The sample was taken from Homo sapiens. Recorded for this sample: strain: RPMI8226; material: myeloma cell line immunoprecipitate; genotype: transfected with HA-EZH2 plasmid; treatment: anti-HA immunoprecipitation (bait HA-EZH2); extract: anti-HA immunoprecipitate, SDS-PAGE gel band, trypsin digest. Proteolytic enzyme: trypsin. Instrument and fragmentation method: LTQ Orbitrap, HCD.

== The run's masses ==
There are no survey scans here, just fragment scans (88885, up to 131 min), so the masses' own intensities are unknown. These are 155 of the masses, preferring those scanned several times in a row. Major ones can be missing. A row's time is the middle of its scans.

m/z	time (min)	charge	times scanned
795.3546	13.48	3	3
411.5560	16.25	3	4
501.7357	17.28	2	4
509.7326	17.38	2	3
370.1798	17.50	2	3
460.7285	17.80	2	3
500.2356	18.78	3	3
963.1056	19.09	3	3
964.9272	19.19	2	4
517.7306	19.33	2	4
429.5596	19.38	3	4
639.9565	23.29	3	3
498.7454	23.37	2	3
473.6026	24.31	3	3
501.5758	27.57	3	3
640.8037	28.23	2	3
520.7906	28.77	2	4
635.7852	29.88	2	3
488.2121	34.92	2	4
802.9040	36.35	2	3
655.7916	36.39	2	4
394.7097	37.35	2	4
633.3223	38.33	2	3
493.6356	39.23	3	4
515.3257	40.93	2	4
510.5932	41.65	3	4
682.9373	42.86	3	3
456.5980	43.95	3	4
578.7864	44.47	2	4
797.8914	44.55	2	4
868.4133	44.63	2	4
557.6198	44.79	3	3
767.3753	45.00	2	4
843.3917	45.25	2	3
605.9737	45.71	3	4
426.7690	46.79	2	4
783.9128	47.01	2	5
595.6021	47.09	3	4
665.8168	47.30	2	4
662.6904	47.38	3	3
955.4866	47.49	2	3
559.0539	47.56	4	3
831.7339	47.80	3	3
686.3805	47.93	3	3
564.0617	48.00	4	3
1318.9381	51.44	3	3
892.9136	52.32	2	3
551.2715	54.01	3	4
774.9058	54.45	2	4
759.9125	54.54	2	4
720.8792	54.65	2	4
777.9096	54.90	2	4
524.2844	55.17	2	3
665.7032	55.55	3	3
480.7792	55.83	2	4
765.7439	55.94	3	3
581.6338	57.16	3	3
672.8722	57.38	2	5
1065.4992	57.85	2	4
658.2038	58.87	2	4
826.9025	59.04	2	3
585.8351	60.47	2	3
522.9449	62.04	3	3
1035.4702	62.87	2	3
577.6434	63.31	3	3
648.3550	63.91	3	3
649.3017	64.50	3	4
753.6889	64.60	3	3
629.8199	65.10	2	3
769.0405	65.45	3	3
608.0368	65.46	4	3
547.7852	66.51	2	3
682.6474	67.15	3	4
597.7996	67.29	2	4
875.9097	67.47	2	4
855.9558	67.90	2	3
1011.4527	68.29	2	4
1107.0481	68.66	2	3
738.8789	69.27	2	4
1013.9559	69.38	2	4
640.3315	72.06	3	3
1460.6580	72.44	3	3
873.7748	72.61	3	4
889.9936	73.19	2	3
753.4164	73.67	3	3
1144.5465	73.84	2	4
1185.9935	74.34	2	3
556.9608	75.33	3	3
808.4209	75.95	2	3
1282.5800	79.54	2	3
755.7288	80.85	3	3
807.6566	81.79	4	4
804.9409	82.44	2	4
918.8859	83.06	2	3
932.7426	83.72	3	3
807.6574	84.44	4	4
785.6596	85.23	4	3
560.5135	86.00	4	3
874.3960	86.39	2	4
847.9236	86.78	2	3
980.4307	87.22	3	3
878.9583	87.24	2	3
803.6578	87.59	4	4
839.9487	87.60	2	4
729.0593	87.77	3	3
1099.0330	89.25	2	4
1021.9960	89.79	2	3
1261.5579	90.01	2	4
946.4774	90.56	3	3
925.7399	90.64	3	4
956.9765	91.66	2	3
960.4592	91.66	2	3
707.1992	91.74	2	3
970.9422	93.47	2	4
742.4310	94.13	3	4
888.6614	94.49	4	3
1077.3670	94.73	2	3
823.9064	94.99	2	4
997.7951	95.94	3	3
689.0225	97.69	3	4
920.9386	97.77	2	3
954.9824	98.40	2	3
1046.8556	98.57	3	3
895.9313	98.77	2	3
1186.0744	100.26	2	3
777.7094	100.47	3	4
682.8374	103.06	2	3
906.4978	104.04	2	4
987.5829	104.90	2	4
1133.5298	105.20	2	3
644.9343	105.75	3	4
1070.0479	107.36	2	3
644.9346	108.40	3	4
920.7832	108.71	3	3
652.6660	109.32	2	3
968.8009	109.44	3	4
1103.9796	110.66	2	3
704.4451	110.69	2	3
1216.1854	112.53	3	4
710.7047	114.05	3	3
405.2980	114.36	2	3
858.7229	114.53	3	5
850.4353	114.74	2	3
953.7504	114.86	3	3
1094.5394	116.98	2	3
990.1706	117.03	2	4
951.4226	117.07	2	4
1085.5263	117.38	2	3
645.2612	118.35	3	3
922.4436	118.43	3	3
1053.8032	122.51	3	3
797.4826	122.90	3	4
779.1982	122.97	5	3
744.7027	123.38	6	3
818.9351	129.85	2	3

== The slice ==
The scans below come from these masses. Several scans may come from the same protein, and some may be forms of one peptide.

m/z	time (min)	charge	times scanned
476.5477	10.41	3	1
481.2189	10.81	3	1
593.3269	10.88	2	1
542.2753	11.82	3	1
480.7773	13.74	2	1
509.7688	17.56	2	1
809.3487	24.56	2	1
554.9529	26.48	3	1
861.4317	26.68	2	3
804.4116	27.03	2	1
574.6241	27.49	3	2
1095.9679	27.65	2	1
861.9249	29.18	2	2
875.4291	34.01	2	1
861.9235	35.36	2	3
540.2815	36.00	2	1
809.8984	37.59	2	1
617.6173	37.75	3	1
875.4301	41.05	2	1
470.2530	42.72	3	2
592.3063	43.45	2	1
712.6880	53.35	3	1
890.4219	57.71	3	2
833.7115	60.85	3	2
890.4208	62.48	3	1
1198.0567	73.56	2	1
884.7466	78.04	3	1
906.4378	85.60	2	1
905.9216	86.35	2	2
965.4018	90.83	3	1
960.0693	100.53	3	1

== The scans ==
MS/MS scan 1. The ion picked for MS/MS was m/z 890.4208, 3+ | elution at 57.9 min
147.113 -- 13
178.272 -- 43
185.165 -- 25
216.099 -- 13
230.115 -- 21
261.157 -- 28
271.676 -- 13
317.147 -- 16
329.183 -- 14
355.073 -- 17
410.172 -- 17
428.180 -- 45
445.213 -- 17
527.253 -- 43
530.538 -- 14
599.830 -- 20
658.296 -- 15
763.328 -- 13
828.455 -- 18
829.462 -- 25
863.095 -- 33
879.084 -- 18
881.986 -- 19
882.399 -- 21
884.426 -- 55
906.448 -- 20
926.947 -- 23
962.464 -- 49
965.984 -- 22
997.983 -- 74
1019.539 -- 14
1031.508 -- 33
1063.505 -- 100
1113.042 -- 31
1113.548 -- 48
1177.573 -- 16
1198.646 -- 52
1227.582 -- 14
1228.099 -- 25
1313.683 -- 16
Peptide candidates:
* QSTQVMAASM[Oxidation]SAFDPLKNQDEINK: 90%
Peak annotations: 1063.505 (y19++); 997.983 (y18++); 884.426 (prec-H2O+++); 1198.646 (y10); 962.464 (b18++); 1113.548 (y20++ isotope); 428.180 (b4-NH3); 527.253 (b5-NH3); 1031.508 (y19-CH4SO++); 1113.042 (y20++); 261.157 (y2); 926.947 (y16++); 965.984 (y18-CH4SO++); 230.115 (int TQ); 599.830 (y10++); 445.213 (b4); 317.147 (b3); 1313.683 (y11); 658.296 (b6-NH3); 1227.582 (y22++); 329.183 (int TQV); 147.113 (y1); 216.099 (b2)

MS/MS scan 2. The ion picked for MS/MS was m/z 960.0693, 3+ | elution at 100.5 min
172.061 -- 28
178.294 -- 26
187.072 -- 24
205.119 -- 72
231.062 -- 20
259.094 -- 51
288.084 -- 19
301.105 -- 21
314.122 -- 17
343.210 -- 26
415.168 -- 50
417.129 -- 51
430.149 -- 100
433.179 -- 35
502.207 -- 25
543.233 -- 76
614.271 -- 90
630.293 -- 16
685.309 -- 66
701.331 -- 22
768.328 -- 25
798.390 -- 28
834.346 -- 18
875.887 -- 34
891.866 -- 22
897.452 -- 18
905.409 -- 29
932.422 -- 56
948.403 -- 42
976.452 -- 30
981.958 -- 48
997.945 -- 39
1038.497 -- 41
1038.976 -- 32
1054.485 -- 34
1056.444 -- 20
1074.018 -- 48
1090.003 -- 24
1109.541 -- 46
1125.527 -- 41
Peptide candidates:
* DDGELGGNFLHSFQNDNYSPSM[Oxidation]TMSV: 35%
* DDGELGGNFLHSFQNDNYSPSMTM[Oxidation]SV: 25%
* none of these: 40%
Peak annotations, assuming the first: 205.119 (y2); 417.129 (b4); 768.328 (y7); 231.062 (b2); 288.084 (b3)

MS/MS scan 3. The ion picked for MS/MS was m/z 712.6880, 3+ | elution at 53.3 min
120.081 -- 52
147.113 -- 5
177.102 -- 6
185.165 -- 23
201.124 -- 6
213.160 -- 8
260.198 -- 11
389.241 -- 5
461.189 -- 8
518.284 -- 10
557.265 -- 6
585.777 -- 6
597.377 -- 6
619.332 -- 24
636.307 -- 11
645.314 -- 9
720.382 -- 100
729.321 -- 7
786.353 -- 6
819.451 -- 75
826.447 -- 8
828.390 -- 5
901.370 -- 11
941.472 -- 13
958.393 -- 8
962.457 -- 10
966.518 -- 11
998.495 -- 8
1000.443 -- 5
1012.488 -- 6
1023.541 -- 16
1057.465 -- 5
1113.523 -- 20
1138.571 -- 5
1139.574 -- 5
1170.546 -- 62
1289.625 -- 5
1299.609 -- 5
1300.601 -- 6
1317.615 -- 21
Peptide candidates:
* IVDRIDNDGDGFVTTEELK: 99%
Peak annotations: 720.382 (y6); 819.451 (y7); 1170.546 (b11); 120.081 (immonium F); 619.332 (y5); 185.165 (a2); 1317.615 (b12); 1113.523 (b10); 1023.541 (y9); 941.472 (b8); 966.518 (y8); 260.198 (y2); 518.284 (y4); 962.457 (y17++); 998.495 (b9); 826.447 (b7); 461.189 (int TTEE); 213.160 (b2); 557.265 (b10++); 201.124 (int VT); 597.377 (b5); 585.777 (b11++); 389.241 (y3); 1299.609 (b12-H2O); 147.113 (y1); 1139.574 (y10 isotope); 1138.571 (y10); 1289.625 (a12)

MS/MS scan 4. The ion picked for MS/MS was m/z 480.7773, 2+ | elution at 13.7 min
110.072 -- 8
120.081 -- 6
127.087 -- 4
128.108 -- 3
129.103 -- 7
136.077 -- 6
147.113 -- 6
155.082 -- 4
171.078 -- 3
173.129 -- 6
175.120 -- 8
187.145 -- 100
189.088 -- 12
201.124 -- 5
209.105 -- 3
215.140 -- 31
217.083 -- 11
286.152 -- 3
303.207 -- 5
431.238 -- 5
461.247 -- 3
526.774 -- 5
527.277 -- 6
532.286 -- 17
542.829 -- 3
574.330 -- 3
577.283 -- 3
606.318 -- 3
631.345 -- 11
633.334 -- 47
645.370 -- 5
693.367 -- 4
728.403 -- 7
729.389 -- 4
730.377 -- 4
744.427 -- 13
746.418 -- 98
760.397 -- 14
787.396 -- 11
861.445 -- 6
Peptide candidates:
* TILTTQQR: 99%
Peak annotations: 187.145 (a2); 746.418 (y6); 633.334 (y5); 215.140 (b2); 532.286 (y4); 175.120 (y1); 728.403 (y6-H2O); 431.238 (y3); 729.389 (y6-NH3); 286.152 (y2-NH3)

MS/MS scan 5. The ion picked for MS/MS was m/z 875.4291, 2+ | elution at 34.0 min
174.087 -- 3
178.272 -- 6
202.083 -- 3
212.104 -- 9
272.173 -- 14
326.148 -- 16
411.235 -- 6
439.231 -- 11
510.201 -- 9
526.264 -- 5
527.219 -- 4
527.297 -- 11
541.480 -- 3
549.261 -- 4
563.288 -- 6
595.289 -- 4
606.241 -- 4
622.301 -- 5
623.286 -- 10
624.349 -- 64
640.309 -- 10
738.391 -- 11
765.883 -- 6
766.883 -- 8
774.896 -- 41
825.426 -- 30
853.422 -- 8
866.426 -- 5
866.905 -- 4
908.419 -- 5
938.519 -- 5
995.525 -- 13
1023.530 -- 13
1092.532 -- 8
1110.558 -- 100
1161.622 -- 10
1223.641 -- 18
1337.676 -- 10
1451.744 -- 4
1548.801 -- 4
Peptide candidates:
* NSPNNIS[Formyl]GISNPPGTPR: 85%
* none of these: 15%
Peak annotations: 1110.558 (y11); 624.349 (y6); 774.896 (y15++); 825.426 (y8); 1223.641 (y12); 326.148 (int PNN); 272.173 (y2); 995.525 (y10); 527.297 (y5); 738.391 (y7); 439.231 (int PNNI); 640.309 (b6); 623.286 (b6-NH3); 1337.676 (y13); 510.201 (b5-NH3); 212.104 (int PN); 765.883 (y15-H2O++); 866.426 (prec-H2O++); 622.301 (b6-H2O); 908.419 (b9-NH3); 938.519 (y9); 1548.801 (y15); 1451.744 (y14); 527.219 (b5); 174.087 (a2); 202.083 (b2)

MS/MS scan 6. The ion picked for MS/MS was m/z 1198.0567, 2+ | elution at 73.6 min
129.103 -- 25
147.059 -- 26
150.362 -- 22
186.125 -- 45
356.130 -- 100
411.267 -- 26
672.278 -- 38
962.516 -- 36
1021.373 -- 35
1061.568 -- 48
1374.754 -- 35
Peptide candidates:
* STGKPTLYNVSLIM[Oxidation]SDTGGTC[Propionamide]Y: 40%
* none of these: 60%
Peak annotations: 356.130 (y2); 1061.568 (b10); 186.125 (int GK); 672.278 (y6); 962.516 (b9); 1374.754 (b13); 1021.373 (y9)

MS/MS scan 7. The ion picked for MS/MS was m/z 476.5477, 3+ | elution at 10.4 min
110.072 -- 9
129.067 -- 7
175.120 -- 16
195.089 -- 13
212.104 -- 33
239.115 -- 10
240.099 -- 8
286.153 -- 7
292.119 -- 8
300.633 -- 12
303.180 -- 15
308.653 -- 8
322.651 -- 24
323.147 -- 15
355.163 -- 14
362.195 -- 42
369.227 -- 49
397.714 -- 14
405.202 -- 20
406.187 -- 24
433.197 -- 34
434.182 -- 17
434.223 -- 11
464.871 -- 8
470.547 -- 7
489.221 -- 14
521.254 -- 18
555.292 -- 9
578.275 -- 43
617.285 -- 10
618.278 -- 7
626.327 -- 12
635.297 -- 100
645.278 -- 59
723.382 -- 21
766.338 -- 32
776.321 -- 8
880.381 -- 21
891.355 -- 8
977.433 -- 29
Peptide candidates:
* QQGHPNMGGSMQR: 99%
Peak annotations: 635.297 (y6); 645.278 (b6-NH3); 578.275 (y5); 433.197 (b4-H2O); 212.104 (int PN); 766.338 (y7); 977.433 (y9); 406.187 (int GHPN); 322.651 (b6-H2O++); 880.381 (y8); 521.254 (y4); 434.182 (b4-NH3); 175.120 (y1); 323.147 (int QGH); 303.180 (y2); 489.221 (y9++); 195.089 (int GH); 434.223 (y3); 617.285 (y6-H2O); 239.115 (b2-H2O); 110.072 (immonium H); 240.099 (b2-NH3); 776.321 (b7-NH3); 286.153 (a3); 470.547 (prec-H2O+++)
Probable second peptide in the scan: ASAPAADPPR (2+), giving 369.227 (y3); 555.292 (y5); 626.327 (y6); 723.382 (y7)

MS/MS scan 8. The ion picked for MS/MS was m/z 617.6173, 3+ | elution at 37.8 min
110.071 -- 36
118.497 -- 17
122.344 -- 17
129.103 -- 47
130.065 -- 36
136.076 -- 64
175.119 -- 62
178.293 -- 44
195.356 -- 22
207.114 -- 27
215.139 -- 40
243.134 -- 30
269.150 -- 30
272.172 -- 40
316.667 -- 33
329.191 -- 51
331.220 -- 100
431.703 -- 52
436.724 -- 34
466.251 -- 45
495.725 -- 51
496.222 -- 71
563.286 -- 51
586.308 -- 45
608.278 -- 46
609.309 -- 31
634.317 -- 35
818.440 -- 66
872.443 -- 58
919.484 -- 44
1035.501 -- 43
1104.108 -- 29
Peptide candidates:
* QGSGNNWAYGYSVHGPR isolated at M+1: 90%
Peak annotations: 136.076 (immonium Y); 175.119 (y1); 872.443 (y8); 329.191 (y3); 466.251 (y4); 1035.501 (y9); 272.172 (y2); 110.071 (immonium H); 436.724 (y8++)

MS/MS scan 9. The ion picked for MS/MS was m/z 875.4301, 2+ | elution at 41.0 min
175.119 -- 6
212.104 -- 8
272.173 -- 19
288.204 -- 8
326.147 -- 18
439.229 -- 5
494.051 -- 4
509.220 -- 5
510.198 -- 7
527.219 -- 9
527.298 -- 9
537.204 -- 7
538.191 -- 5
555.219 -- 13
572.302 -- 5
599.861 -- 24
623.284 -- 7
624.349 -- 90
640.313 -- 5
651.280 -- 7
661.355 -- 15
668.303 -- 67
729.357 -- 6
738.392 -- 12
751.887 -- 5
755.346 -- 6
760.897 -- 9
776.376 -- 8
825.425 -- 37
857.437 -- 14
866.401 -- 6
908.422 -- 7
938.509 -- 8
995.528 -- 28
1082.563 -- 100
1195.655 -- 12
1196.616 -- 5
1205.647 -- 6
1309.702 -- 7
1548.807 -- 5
Same precursor as scan 5, but 7 min later. A modification may sit on another residue here, which would move the fragments between the two sites. Recurring here: scan 5's y2, y5, y6, y7, y8, y9 and y10.
Peptide candidates:
* NS[Formyl]PNNISGISNPPGTPR: 65%
* [Formyl]-NSPNNISGISNPPGTPR: 20%
* none of these: 15%
Peak annotations, assuming the first: 1082.563 (y11); 624.349 (y6); 668.303 (b6); 825.425 (y8); 995.528 (y10); 272.173 (y2); 326.147 (int PNN); 555.219 (b5); 1195.655 (y12); 738.392 (y7); 527.298 (y5); 760.897 (y15++); 938.509 (y9); 212.104 (int PN); 651.280 (b6-NH3); 1309.702 (y13); 537.204 (b5-H2O); 908.422 (b9-NH3); 175.119 (y1); 640.313 (a6); 439.229 (int PNNI); 538.191 (b5-NH3); 751.887 (y15-H2O++)

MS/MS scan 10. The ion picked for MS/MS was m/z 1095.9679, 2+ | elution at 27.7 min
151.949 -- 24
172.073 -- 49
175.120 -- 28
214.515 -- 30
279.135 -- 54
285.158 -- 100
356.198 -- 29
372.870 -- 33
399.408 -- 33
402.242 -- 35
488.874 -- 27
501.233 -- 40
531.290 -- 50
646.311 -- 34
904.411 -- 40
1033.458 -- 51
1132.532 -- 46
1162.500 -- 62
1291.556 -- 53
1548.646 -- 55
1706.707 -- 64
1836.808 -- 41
Peptide candidates:
* NGLAEGTEQEEEEEDEQVR: 99%
Peak annotations: 285.158 (b3); 1706.707 (y14); 1162.500 (y9); 1548.646 (y12); 1291.556 (y10); 1033.458 (y8); 531.290 (y4); 172.073 (b2); 904.411 (y7); 402.242 (y3); 646.311 (y5); 356.198 (b4); 175.120 (y1)

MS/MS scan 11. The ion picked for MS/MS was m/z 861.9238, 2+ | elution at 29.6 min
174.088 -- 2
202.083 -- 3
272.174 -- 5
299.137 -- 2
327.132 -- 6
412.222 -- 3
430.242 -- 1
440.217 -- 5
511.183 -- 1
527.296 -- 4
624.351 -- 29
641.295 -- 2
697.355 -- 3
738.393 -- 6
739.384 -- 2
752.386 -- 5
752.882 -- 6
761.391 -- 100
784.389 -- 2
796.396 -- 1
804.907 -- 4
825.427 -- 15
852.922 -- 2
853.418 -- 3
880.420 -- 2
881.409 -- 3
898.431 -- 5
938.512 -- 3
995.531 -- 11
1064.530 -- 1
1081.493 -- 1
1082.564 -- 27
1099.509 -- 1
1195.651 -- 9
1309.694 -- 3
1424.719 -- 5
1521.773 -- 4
Relative to scan 5, this peptide measures about 27.01 Da lighter. Shared peaks include that scan's b2, y2, y5, y6, y7, y8, y9 and y10. Shifted by that mass, divided by the ion's charge: scan 5's y14 to 1424.719, y15 to 1521.773, y15++ to 761.391.
Peptide candidates:
* NSPN[Deamidated]NISGISNPPGTPR: 95%
Peak annotations: 761.391 (y15++); 624.351 (y6); 1082.564 (y11); 825.427 (y8); 995.531 (y10); 1195.651 (y12); 327.132 (int PN[Deamidated]N); 738.393 (y7); 752.882 (y15-NH3++); 898.431 (b9); 272.174 (y2); 1424.719 (y14); 752.386 (y15-H2O++); 440.217 (int PN[Deamidated]NI); 1521.773 (y15); 804.907 (y16++); 527.296 (y5); 853.418 (prec-NH3++); 202.083 (b2); 412.222 (int ISNP); 938.512 (y9); 881.409 (b9-NH3); 1309.694 (y13); 641.295 (b6); 174.088 (a2); 852.922 (prec-H2O++); 299.137 (b3); 880.420 (b9-H2O); 1081.493 (b11-H2O); 511.183 (b5-NH3); 1099.509 (b11); 430.242 (y4); 796.396 (y16-NH3++)

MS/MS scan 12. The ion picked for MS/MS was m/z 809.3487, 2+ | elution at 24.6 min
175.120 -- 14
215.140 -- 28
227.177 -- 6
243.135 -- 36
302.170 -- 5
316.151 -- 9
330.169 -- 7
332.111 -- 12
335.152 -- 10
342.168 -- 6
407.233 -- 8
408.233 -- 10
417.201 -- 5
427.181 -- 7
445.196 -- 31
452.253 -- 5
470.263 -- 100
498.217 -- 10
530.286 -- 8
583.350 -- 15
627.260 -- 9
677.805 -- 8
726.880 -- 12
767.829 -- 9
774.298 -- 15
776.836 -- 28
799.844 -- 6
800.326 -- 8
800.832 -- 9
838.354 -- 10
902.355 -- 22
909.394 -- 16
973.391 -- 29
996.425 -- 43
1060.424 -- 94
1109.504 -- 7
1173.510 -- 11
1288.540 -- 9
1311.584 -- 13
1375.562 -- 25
Peptide candidates: not identified

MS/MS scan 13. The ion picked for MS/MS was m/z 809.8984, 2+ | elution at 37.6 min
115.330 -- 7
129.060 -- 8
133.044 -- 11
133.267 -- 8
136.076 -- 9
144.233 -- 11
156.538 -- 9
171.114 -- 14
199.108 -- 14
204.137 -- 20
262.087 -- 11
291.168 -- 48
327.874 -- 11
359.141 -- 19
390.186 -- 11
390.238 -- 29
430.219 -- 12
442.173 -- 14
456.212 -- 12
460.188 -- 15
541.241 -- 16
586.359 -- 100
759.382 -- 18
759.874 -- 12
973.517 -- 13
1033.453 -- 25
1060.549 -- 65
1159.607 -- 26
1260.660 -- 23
Peptide candidates:
* TPC[Carbamidomethyl]TVSC[Carbamidomethyl]NIPVVSGK: 99%
Peak annotations: 586.359 (y6); 1060.549 (y10); 291.168 (y3); 390.238 (y4); 1159.607 (y11); 1033.453 (b9); 1260.660 (y12); 204.137 (y2); 359.141 (b3); 759.382 (y14++); 541.241 (b5-H2O); 460.188 (b4); 442.173 (b4-H2O); 199.108 (b2); 171.114 (a2); 973.517 (y9); 262.087 (int C[Carbamidomethyl]T); 133.044 (immonium C(cam))

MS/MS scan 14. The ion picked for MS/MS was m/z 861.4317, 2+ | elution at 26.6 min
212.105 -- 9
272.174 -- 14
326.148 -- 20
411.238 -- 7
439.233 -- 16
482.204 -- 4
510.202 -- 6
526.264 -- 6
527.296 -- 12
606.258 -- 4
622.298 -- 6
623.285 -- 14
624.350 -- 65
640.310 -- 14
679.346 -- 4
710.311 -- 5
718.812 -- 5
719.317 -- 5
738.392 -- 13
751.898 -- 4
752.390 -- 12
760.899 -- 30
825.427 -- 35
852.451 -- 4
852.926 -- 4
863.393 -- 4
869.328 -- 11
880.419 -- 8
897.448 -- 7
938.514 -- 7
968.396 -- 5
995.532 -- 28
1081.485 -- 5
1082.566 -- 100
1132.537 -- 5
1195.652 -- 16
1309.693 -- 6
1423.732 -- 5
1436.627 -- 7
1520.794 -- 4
Compared with scan 11, this peptide measures about 0.98 Da lighter. Shared peaks include scan 11's y6, y7, y8, y9, y10, y11, y12 and y13. Moved by the same mass, divided by the ion's charge: that scan's b6 to 640.310, b9 to 897.448, y14 to 1423.732, y15 to 1520.794, y15++ to 760.899.
Peptide candidates:
* NSPNNISGISNPPGTPR: 99%
Peak annotations: 1082.566 (y11); 624.350 (y6); 825.427 (y8); 760.899 (y15++); 995.532 (y10); 326.148 (int PNN); 1195.652 (y12); 439.233 (int PNNI); 640.310 (b6); 623.285 (b6-NH3); 272.174 (y2); 738.392 (y7); 527.296 (y5); 752.390 (y15-NH3++); 212.105 (int PN); 880.419 (b9-NH3); 897.448 (b9); 938.514 (y9); 1309.693 (y13); 526.264 (int PNNIS); 510.202 (b5-NH3); 622.298 (b6-H2O); 1423.732 (y14); 710.311 (b7-NH3); 751.898 (y15-H2O++); 852.926 (prec-NH3++); 1520.794 (y15)

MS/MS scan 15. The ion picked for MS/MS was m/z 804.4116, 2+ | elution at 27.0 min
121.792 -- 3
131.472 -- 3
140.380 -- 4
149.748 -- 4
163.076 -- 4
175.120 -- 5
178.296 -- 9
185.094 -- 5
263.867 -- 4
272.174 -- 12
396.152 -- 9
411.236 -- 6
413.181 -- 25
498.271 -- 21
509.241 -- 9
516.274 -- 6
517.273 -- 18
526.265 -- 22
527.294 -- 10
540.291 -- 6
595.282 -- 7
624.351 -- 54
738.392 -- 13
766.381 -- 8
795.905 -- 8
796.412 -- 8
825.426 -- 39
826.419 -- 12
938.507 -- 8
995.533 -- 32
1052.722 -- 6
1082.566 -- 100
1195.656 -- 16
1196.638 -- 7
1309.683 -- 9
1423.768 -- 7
Compared with scan 14, this peptide measures about 114.04 Da lighter. Shared peaks include scan 14's y6, y7, y8, y9, y10, y11, y12 and y13. Moved by the same mass: scan 14's b6 to 526.265 (b5 here).
Peptide candidates:
* SPNNISGISNPPGTPR: 99%
Peak annotations: 1082.566 (y11); 624.351 (y6); 825.426 (y8); 995.533 (y10); 413.181 (b4); 526.265 (b5); 498.271 (y10++); 1195.656 (y12); 738.392 (y7); 272.174 (y2); 527.294 (y5); 1309.683 (y13); 396.152 (b4-NH3); 509.241 (b5-NH3); 938.507 (y9); 796.412 (prec-NH3++ isotope); 795.905 (prec-NH3++); 766.381 (b8-NH3); 595.282 (b6-H2O); 175.120 (y1); 185.094 (b2)

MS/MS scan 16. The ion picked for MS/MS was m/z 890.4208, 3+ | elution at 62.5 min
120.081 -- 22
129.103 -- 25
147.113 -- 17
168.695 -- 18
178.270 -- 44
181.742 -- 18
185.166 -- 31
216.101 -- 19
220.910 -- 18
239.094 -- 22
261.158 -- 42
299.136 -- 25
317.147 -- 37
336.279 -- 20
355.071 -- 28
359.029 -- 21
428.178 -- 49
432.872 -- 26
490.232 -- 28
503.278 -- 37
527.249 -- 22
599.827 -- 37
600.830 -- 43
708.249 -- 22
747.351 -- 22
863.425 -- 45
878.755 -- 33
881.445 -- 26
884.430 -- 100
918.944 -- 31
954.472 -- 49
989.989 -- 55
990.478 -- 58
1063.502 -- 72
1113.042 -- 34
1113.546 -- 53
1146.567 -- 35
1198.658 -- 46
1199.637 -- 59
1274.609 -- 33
Same precursor as scan 1, but 5 min later. A modification may sit on another residue here, which would move the fragments between the two sites. The peaks in common include that scan's b2, b3, y1, y2, y10, y10++, y19++ and y20++.
Peptide candidates:
* QSTQVM[Oxidation]AASMSAFDPLKNQDEINK: 90%
Peak annotations: 884.430 (prec-H2O+++); 1063.502 (y19++); 989.989 (y18++); 1113.546 (y20++ isotope); 428.178 (b4-NH3); 954.472 (y17++); 1198.658 (y10); 261.158 (y2); 317.147 (b3); 599.827 (y10++); 503.278 (y4); 1113.042 (y20++); 918.944 (y16++); 129.103 (y1-H2O); 299.136 (b3-H2O); 527.249 (b5-NH3); 120.081 (immonium F); 216.101 (b2); 147.113 (y1)

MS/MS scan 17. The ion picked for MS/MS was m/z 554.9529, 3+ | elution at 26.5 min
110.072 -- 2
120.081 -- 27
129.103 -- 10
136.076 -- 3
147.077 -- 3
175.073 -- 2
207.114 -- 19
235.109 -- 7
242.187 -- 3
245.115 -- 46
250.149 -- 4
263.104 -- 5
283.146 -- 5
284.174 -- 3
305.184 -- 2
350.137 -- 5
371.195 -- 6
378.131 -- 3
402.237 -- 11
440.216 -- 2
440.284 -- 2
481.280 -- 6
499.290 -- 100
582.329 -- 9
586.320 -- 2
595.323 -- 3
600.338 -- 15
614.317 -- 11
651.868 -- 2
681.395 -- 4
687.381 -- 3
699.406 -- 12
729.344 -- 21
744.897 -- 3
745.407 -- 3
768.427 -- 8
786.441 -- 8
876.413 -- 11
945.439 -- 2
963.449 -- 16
Peptide candidates:
* SSDALLLHENDAIHK: 90%
Peak annotations: 129.103 (y1-H2O); 147.077 (a2); 595.323 (y10++); 744.897 (y13++); 687.381 (y12++); 284.174 (y2); 110.072 (immonium H); 175.073 (b2); 586.320 (y10-H2O++); 651.868 (y11++)
Probable second peptide in the scan: LKGEATVSFDDPPSAK (3+), giving 242.187 (b2); 305.184 (y3); 402.237 (y4); 499.290 (b5); 600.338 (b6); 614.317 (y6); 699.406 (b7); 729.344 (y7); 786.441 (b8); 876.413 (y8); 963.449 (y9)

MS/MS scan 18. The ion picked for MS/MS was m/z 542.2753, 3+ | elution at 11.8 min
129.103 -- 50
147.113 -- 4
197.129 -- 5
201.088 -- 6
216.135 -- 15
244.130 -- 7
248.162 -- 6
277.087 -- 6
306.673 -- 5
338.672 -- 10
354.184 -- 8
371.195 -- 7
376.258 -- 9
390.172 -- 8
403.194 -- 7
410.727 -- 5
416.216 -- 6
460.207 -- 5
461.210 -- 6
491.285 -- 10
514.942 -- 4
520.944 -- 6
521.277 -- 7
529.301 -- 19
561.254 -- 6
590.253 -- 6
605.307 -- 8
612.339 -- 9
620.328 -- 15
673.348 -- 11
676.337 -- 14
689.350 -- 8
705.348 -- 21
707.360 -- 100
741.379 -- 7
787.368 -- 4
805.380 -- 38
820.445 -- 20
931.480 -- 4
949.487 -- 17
Peptide candidates:
* SKAELM[Oxidation]EISEDKTK: 99%
Peak annotations: 707.360 (y6); 129.103 (y1-H2O); 805.380 (b7); 705.348 (y12++); 820.445 (y7); 529.301 (b5); 949.487 (y8); 216.135 (b2); 620.328 (y5); 676.337 (b6); 673.348 (y12-CH4SO++); 491.285 (y4); 338.672 (b6++); 612.339 (b6-CH4SO); 376.258 (y3); 605.307 (y10++); 354.184 (y6++); 689.350 (y6-H2O); 390.172 (int ELM[Oxidation]); 403.194 (b7++); 521.277 (prec-CH4SO+++ isotope); 244.130 (int DK); 741.379 (b7-CH4SO); 416.216 (b4); 201.088 (int AE); 520.944 (prec-CH4SO+++); 248.162 (y2); 461.210 (int AELM[Oxidation]); 277.087 (int M[Oxidation]E); 410.727 (y7++); 460.207 (int SEDK); 147.113 (y1); 931.480 (y8-H2O); 787.368 (b7-H2O)

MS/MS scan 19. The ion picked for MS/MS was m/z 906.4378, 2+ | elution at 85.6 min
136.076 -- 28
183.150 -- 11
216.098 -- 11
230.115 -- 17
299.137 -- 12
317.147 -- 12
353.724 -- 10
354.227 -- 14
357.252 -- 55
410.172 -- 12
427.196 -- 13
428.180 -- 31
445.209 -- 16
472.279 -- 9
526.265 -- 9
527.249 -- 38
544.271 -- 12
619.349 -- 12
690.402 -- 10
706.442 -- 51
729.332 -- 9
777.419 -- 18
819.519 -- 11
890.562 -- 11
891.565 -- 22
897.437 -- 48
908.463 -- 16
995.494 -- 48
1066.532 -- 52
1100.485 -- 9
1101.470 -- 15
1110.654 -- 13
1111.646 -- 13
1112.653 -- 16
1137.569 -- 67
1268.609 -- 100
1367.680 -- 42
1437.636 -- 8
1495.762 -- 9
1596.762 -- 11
Against scan 1, this peptide measures about 857.38 Da lighter. The peaks in common include that scan's b2, b3 and b4.
Peptide candidates:
* QSTQVMAASMSAFDPLK: 99%
Peak annotations: 1268.609 (y12); 1137.569 (y11); 357.252 (y3); 1066.532 (y10); 897.437 (prec-H2O++); 995.494 (y9); 1367.680 (y13); 527.249 (b5-NH3); 428.180 (b4-NH3); 777.419 (y7); 230.115 (int TQ); 908.463 (y8); 445.209 (b4); 427.196 (b4-H2O); 317.147 (b3); 299.137 (b3-H2O); 544.271 (b5); 619.349 (y5); 216.098 (b2); 472.279 (y4); 526.265 (b5-H2O); 729.332 (b7-NH3); 1437.636 (b14-H2O)

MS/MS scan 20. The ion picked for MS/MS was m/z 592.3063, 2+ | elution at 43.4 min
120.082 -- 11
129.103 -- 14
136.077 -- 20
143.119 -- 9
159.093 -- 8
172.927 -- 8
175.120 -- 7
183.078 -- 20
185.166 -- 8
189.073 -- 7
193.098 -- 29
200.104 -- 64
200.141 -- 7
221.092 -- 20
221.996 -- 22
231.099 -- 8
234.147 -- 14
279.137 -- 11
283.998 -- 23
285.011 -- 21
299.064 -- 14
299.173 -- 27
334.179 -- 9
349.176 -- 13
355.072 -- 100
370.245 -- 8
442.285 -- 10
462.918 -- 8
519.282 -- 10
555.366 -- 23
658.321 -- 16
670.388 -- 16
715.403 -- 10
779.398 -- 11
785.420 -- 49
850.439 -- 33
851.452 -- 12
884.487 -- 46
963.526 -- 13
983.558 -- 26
Peptide candidates:
* GYIAM[Oxidation]LAVDSK: 99%
Peak annotations: 850.439 (y8); 193.098 (a2); 136.077 (immonium Y); 221.092 (b2); 234.147 (y2); 129.103 (y1-H2O); 963.526 (y9); 349.176 (y3); 779.398 (y7); 519.282 (y5); 715.403 (y7-CH4SO); 334.179 (b3)

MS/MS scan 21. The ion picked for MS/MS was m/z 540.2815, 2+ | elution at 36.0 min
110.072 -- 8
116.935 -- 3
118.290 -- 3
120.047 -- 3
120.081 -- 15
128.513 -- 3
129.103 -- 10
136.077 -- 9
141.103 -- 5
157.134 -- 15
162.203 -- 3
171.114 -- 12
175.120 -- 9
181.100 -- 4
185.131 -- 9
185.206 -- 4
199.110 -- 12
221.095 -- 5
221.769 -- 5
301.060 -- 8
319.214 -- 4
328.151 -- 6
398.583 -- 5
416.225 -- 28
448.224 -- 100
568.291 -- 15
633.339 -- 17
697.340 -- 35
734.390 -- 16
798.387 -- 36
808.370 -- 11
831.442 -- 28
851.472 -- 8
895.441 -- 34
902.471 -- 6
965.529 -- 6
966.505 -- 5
Peptide candidates:
* IAPTEFVM[Oxidation]R: 99%
Peak annotations: 448.224 (y7++); 798.387 (y6); 697.340 (y5); 895.441 (y7); 831.442 (y7-CH4SO); 416.225 (y7-CH4SO++); 633.339 (y5-CH4SO); 734.390 (y6-CH4SO); 568.291 (y4); 157.134 (a2); 120.081 (immonium F); 199.110 (int PT); 171.114 (int PT-CO); 185.131 (b2); 175.120 (y1); 328.151 (int PTE); 181.100 (int PT-H2O)

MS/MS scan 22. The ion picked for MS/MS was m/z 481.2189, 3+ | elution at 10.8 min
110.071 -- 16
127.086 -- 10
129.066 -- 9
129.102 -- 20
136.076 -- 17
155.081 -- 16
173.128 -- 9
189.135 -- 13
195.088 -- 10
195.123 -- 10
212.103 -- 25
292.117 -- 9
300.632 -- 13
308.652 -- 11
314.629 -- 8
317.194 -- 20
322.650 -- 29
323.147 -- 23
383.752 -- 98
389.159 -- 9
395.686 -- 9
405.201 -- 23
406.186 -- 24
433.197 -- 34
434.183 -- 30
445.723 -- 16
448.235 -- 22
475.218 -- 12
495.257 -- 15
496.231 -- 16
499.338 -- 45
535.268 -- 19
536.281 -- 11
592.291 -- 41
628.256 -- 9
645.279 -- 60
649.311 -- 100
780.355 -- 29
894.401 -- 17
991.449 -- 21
Against scan 7, this peptide measures about 14.01 Da heavier. Moved by the same mass: that scan's y1 to 189.135, y2 to 317.194, y3 to 448.235, y4 to 535.268, y5 to 592.291.
Peptide candidates:
* QQGHPNMGGSMQR[Methyl]: 90%
Peak annotations: 649.311 (y6); 645.279 (b6-NH3); 592.291 (y5); 433.197 (b4-H2O); 434.183 (b4-NH3); 780.355 (y7); 322.650 (b6-H2O++); 212.103 (int PN); 406.186 (int GHPN); 323.147 (b6-NH3++); 448.235 (y3); 991.449 (y9); 317.194 (y2); 535.268 (y4); 894.401 (y8); 110.071 (immonium H); 496.231 (y9++); 189.135 (y1); 475.218 (prec-H2O+++); 195.088 (int GH)

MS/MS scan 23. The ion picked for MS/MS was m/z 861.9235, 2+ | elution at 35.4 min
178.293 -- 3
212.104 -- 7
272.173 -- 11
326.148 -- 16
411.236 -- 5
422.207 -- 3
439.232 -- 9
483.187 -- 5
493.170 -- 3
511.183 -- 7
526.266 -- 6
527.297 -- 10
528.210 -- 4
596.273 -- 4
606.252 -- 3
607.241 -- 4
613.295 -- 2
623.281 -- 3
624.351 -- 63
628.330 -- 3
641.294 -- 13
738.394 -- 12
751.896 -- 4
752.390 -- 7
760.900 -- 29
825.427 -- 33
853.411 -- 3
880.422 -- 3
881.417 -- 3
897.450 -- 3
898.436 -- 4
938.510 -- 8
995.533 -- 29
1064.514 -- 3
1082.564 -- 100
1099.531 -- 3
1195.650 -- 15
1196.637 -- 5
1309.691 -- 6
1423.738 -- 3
Same precursor as scan 11, but 6 min later. A modification may sit on another residue here, which would move the fragments between the two sites. Recurring here: that scan's y6, y7, y8, y9, y10, y11, y12 and y13.
Peptide candidates:
* N[Deamidated]SPNNISGISNPPGTPR: 98%
Peak annotations: 1082.564 (y11); 624.351 (y6); 825.427 (y8); 760.900 (y15++); 995.533 (y10); 326.148 (int PNN); 1195.650 (y12); 641.294 (b6); 738.394 (y7); 272.173 (y2); 527.297 (y5); 439.232 (int PNNI); 938.510 (y9); 212.104 (int PN); 511.183 (b5-NH3); 752.390 (y15-NH3++); 1309.691 (y13); 526.266 (int PNNIS); 528.210 (b5); 751.896 (y15-H2O++); 898.436 (b9); 1423.738 (y14); 880.422 (b9-H2O); 623.281 (b6-H2O); 853.411 (prec-NH3++); 613.295 (a6)

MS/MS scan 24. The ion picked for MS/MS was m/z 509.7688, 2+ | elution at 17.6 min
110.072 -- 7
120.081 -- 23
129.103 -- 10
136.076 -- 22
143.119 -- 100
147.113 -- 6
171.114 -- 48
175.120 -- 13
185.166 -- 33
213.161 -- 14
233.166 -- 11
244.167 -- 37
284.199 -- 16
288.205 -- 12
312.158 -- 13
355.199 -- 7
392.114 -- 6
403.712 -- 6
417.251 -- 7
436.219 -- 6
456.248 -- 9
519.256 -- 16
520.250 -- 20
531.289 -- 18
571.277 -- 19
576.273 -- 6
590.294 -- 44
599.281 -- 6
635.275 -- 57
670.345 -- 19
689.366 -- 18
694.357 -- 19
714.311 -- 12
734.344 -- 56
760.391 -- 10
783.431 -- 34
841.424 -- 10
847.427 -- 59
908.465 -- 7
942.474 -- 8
Peptide candidates:
* AVLVDM[Oxidation]EPK isolated at M+1: 99%
Peak annotations: 143.119 (a2); 847.427 (y7); 635.275 (y5); 734.344 (y6); 171.114 (b2); 244.167 (y2); 783.431 (y7-CH4SO); 185.166 (int VL-CO); 520.250 (y4); 670.345 (y6-CH4SO); 571.277 (y5-CH4SO); 284.199 (b3); 213.161 (int VL); 129.103 (y1-H2O); 456.248 (y4-CH4SO); 355.199 (y3-H2O); 147.113 (y1); 392.114 (int DM[Oxidation]E)

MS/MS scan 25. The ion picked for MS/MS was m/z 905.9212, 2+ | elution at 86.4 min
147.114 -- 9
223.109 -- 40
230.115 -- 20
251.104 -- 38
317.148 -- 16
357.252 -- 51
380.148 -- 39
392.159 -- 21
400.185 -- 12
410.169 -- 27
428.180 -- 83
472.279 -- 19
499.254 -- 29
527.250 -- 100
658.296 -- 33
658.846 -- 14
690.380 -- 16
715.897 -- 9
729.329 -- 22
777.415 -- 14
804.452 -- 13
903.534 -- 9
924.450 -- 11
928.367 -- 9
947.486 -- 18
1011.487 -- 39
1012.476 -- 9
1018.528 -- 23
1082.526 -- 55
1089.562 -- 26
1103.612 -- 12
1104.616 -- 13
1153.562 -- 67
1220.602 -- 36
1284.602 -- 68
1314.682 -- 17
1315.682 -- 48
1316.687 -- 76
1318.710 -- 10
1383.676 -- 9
Against scan 19, the neutral mass is about 1.03 Da lighter. Shared peaks include scan 19's y3, y4 and y7.
Peptide candidates:
* [Gln->pyro-Glu]-QSTQVMAASM[Oxidation]SAFDPLK: 99%
Peak annotations: 527.250 (b5); 428.180 (b4); 1284.602 (y12); 1153.562 (y11); 1082.526 (y10); 357.252 (y3); 1011.487 (y9); 1220.602 (y12-CH4SO); 658.296 (b6); 499.254 (a5); 410.169 (b4-H2O); 1089.562 (y11-CH4SO); 1018.528 (y10-CH4SO); 729.329 (b7); 230.115 (int TQ); 472.279 (y4); 947.486 (y9-CH4SO); 317.148 (int STQ); 690.380 (y6); 777.415 (y7); 400.185 (a4); 924.450 (y8); 1383.676 (y13); 147.114 (y1)

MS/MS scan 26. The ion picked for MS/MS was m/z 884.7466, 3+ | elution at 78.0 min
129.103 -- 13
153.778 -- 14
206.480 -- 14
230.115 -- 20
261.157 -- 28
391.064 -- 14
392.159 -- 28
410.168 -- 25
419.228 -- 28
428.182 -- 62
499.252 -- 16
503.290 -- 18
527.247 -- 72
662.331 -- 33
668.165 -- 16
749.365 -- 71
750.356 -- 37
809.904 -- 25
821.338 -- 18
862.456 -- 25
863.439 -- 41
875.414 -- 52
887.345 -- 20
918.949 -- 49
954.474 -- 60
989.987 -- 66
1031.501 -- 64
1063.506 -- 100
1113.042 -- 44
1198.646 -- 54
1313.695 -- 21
Relative to scan 1, the neutral mass is about 17.02 Da lighter. Recurring here: scan 1's y2, y10, y11, y19++ and y20++. Moved by the same mass: that scan's b4 to 428.182.
Peptide candidates:
* [Gln->pyro-Glu]-QSTQVM[Oxidation]AASMSAFDPLKNQDEINK: 90%
Peak annotations: 1063.506 (y19++); 527.247 (b5); 989.987 (y18++); 1031.501 (y19-CH4SO++); 428.182 (b4); 954.474 (y17++); 1198.646 (y10); 875.414 (y15++); 918.949 (y16++); 1113.042 (y20++); 261.157 (y2); 809.904 (y14++); 410.168 (b4-H2O); 1313.695 (y11); 230.115 (int TQ); 503.290 (y4); 499.252 (a5); 129.103 (y1-H2O)

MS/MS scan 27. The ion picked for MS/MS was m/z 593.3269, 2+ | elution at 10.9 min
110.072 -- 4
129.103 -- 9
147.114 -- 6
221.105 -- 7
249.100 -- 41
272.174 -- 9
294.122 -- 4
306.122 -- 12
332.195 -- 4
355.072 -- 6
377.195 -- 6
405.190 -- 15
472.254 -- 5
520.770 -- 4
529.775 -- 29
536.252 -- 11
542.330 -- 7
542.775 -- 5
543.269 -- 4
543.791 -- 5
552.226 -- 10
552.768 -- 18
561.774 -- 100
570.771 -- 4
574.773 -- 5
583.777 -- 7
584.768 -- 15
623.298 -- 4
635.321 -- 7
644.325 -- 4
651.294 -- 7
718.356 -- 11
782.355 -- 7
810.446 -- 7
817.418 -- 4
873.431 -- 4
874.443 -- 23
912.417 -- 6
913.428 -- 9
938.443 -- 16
Peptide candidates:
* VTVDLKEEPR: 60%
* KINSAPPTETK: 5%
* none of these: 35%
Peak annotations, assuming the first: 272.174 (y2); 543.791 (y9++)

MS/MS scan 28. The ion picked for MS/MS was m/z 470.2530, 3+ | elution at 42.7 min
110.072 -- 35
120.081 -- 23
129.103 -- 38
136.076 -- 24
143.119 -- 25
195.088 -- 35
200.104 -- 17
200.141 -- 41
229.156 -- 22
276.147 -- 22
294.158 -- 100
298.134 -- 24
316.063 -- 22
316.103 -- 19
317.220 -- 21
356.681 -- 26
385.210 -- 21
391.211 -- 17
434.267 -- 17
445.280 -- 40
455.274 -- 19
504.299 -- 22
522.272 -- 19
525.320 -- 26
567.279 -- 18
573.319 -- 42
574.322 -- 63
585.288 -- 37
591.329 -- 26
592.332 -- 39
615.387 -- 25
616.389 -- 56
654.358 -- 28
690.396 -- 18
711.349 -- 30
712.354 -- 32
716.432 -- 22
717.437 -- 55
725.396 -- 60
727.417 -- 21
Peptide candidates:
* [Formyl]-KLDEAVAEAHLGK: 45%
* K[Formyl]LDEAVAEAHLGK: 35%
* none of these: 20%
Peak annotations, assuming the first: 725.396 (y7); 129.103 (a1); 585.288 (b5); 110.072 (immonium H); 654.358 (y6); 525.320 (y5); 385.210 (b3); 317.220 (y3); 567.279 (b5-H2O)

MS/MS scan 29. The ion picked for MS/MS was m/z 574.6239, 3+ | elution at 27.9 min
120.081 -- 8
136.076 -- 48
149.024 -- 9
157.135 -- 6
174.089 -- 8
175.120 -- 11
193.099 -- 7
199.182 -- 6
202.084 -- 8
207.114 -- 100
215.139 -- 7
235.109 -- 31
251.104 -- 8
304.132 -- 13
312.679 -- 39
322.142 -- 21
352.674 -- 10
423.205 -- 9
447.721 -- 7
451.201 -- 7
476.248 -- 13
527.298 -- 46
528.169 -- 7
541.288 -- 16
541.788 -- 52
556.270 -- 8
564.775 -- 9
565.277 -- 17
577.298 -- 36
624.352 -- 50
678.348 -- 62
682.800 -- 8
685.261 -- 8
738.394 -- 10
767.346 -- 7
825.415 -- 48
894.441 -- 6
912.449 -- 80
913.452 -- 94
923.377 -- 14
Same neutral mass as scan 14, in a different charge state. The peaks in common include scan 14's y5, y6 and y7.
Peptide candidates:
* NSPNNISGISNPPGTPR: 90%
Peak annotations: 207.114 (y4-NH3++); 541.788 (y11++); 624.352 (y6); 527.298 (y5); 312.679 (y6++); 175.120 (y1); 738.394 (y7); 202.084 (b2); 174.089 (a2)

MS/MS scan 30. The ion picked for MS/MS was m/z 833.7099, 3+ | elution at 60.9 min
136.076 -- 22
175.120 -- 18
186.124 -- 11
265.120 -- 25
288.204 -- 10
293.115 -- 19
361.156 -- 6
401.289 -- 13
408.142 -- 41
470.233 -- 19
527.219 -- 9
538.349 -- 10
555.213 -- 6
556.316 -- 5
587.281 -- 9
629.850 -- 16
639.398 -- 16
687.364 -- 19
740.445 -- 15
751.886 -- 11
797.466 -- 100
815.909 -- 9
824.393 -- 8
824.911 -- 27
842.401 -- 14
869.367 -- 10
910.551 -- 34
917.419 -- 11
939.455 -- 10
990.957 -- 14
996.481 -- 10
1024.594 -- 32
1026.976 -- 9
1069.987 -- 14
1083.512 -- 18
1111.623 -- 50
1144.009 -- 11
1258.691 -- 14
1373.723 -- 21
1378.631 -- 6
Peptide candidates:
* NVM[Oxidation]SAFGLTDDQVSGPPSAPAEDR plus a sodium ion in place of a proton (+21.982 Da), site not determined: 40%
* none of these: 60%
Peak annotations: 470.233 (y9++); 175.120 (y1); 1083.512 (y11); 842.401 (y8); 990.957 (y19++); 1069.987 (y21++); 917.419 (y18++); 186.124 (a2); 939.455 (y9); 996.481 (y10); 587.281 (y5); 824.393 (y8-H2O); 361.156 (b3)

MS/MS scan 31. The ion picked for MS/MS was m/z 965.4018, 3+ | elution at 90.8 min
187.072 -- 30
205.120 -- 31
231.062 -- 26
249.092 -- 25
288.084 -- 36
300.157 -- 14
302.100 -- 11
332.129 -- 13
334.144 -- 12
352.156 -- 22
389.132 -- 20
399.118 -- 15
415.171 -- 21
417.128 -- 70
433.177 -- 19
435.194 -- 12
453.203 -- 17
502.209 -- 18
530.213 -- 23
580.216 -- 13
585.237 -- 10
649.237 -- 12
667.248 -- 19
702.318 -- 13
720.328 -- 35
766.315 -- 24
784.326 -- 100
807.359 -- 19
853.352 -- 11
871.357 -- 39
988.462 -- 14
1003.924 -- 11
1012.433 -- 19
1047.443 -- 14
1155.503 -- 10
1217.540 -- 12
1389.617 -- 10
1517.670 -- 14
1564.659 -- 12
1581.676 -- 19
Peptide candidates:
* DDGELGGNFLHSFQNDNYSPSM[Oxidation]TM[Oxidation]SV: 90%
Peak annotations: 784.326 (y7); 417.128 (b4); 871.357 (y8); 288.084 (b3); 720.328 (y7-CH4SO); 205.120 (y2); 187.072 (int GE); 231.062 (b2); 249.092 (int M[Oxidation]T); 766.315 (y7-H2O); 530.213 (b5); 352.156 (y3); 389.132 (a4); 807.359 (b15-H2O++); 1012.433 (b18++); 433.177 (int PSM[Oxidation]T); 667.248 (int PSM[Oxidation]TM[Oxidation]S); 453.203 (y4); 399.118 (b4-H2O); 1517.670 (b14); 300.157 (int GEL); 1047.443 (b19-NH3++); 332.129 (int PSM[Oxidation]); 580.216 (int PSM[Oxidation]TM[Oxidation]); 334.144 (y3-H2O); 435.194 (y4-H2O); 302.100 (int DGE); 1003.924 (b18-NH3++); 853.352 (y8-H2O); 1389.617 (b13); 1155.503 (b11)

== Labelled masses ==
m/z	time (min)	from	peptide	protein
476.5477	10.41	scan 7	QQGHPNMGGSMQR	SSBP3
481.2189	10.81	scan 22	QQGHPNMGGSMQR[Methyl]	SSBP3
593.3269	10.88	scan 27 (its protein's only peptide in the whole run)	VTVDLKEEPR (uncertain)	SBF2, if the peptide is right (rests on one peptide)
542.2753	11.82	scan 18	SKAELM[Oxidation]EISEDKTK	SSB
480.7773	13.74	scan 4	TILTTQQR	LMX1B (or a close relative)
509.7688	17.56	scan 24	AVLVDM[Oxidation]EPK isolated at M+1	TUBD1
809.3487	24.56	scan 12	unknown	-
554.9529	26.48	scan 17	SSDALLLHENDAIHK	TUBD1
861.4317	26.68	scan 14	NSPNNISGISNPPGTPR	SSBP3
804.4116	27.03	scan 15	SPNNISGISNPPGTPR	SSBP3
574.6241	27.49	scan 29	NSPNNISGISNPPGTPR	SSBP3
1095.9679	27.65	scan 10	NGLAEGTEQEEEEEDEQVR	NAA30
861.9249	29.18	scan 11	NSPN[Deamidated]NISGISNPPGTPR	SSBP3
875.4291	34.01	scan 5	NSPNNIS[Formyl]GISNPPGTPR	SSBP3
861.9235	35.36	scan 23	N[Deamidated]SPNNISGISNPPGTPR	SSBP3
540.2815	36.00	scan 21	IAPTEFVM[Oxidation]R	LMX1B
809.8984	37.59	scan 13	TPC[Carbamidomethyl]TVSC[Carbamidomethyl]NIPVVSGK	FGB
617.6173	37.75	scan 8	QGSGNNWAYGYSVHGPR isolated at M+1	TUBD1
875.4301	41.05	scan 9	NS[Formyl]PNNISGISNPPGTPR (site uncertain)	SSBP3
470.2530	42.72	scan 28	[Formyl]-KLDEAVAEAHLGK (only a guess)	AHCY, if the peptide is right
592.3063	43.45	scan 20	GYIAM[Oxidation]LAVDSK	NAA30
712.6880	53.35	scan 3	IVDRIDNDGDGFVTTEELK	RCN1
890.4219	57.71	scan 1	QSTQVMAASM[Oxidation]SAFDPLKNQDEINK	TFG
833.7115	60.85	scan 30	NVM[Oxidation]SAFGLTDDQVSGPPSAPAEDR with a sodium ion in place of a proton (+21.982 Da); the site is not settled (only a guess)	TFG, if the peptide is right
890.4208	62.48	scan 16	QSTQVM[Oxidation]AASMSAFDPLKNQDEINK	TFG
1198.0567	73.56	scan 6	STGKPTLYNVSLIM[Oxidation]SDTGGTC[Propionamide]Y (only a guess)	-
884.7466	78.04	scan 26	[Gln->pyro-Glu]-QSTQVM[Oxidation]AASMSAFDPLKNQDEINK	TFG
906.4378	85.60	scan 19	QSTQVMAASMSAFDPLK	TFG
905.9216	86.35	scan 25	[Gln->pyro-Glu]-QSTQVMAASM[Oxidation]SAFDPLK	TFG
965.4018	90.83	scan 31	DDGELGGNFLHSFQNDNYSPSM[Oxidation]TM[Oxidation]SV	SSBP3
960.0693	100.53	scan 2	DDGELGGNFLHSFQNDNYSPSM[Oxidation]TMSV (only a guess)	SSBP3, if the peptide is right

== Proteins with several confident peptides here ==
- Scans 1, 16, 19, 25 and 26: 2 peptides of Protein TFG (TFG, Q92734). These scans cover residues 156-179 of its 400 residues. Scan 30 may belong here too.
- Scans 4 and 21: 2 peptides of LIM homeobox transcription factor 1-beta (LMX1B, O60663). These scans cover residues 122-130 and 224-231 of its 402 residues. 1 of the peptides could also come from a close relative.
- Scans 5, 7, 9, 11, 14, 15, 22, 23, 29 and 31: 4 peptides of Single-stranded DNA-binding protein 3 (SSBP3, Q9BWW4). These scans cover residues 190-202 and 346-388 of its 388 residues. Scan 2 may belong here too.
- Scans 8, 17 and 24: 3 peptides of Tubulin delta chain (TUBD1, Q9UJT1). These scans cover residues 63-71, 98-114 and 197-211 of its 453 residues.
- Scans 10 and 20: 2 peptides of N-alpha-acetyltransferase 30 (NAA30, Q147X3). These scans cover residues 167-185 and 282-292 of its 362 residues.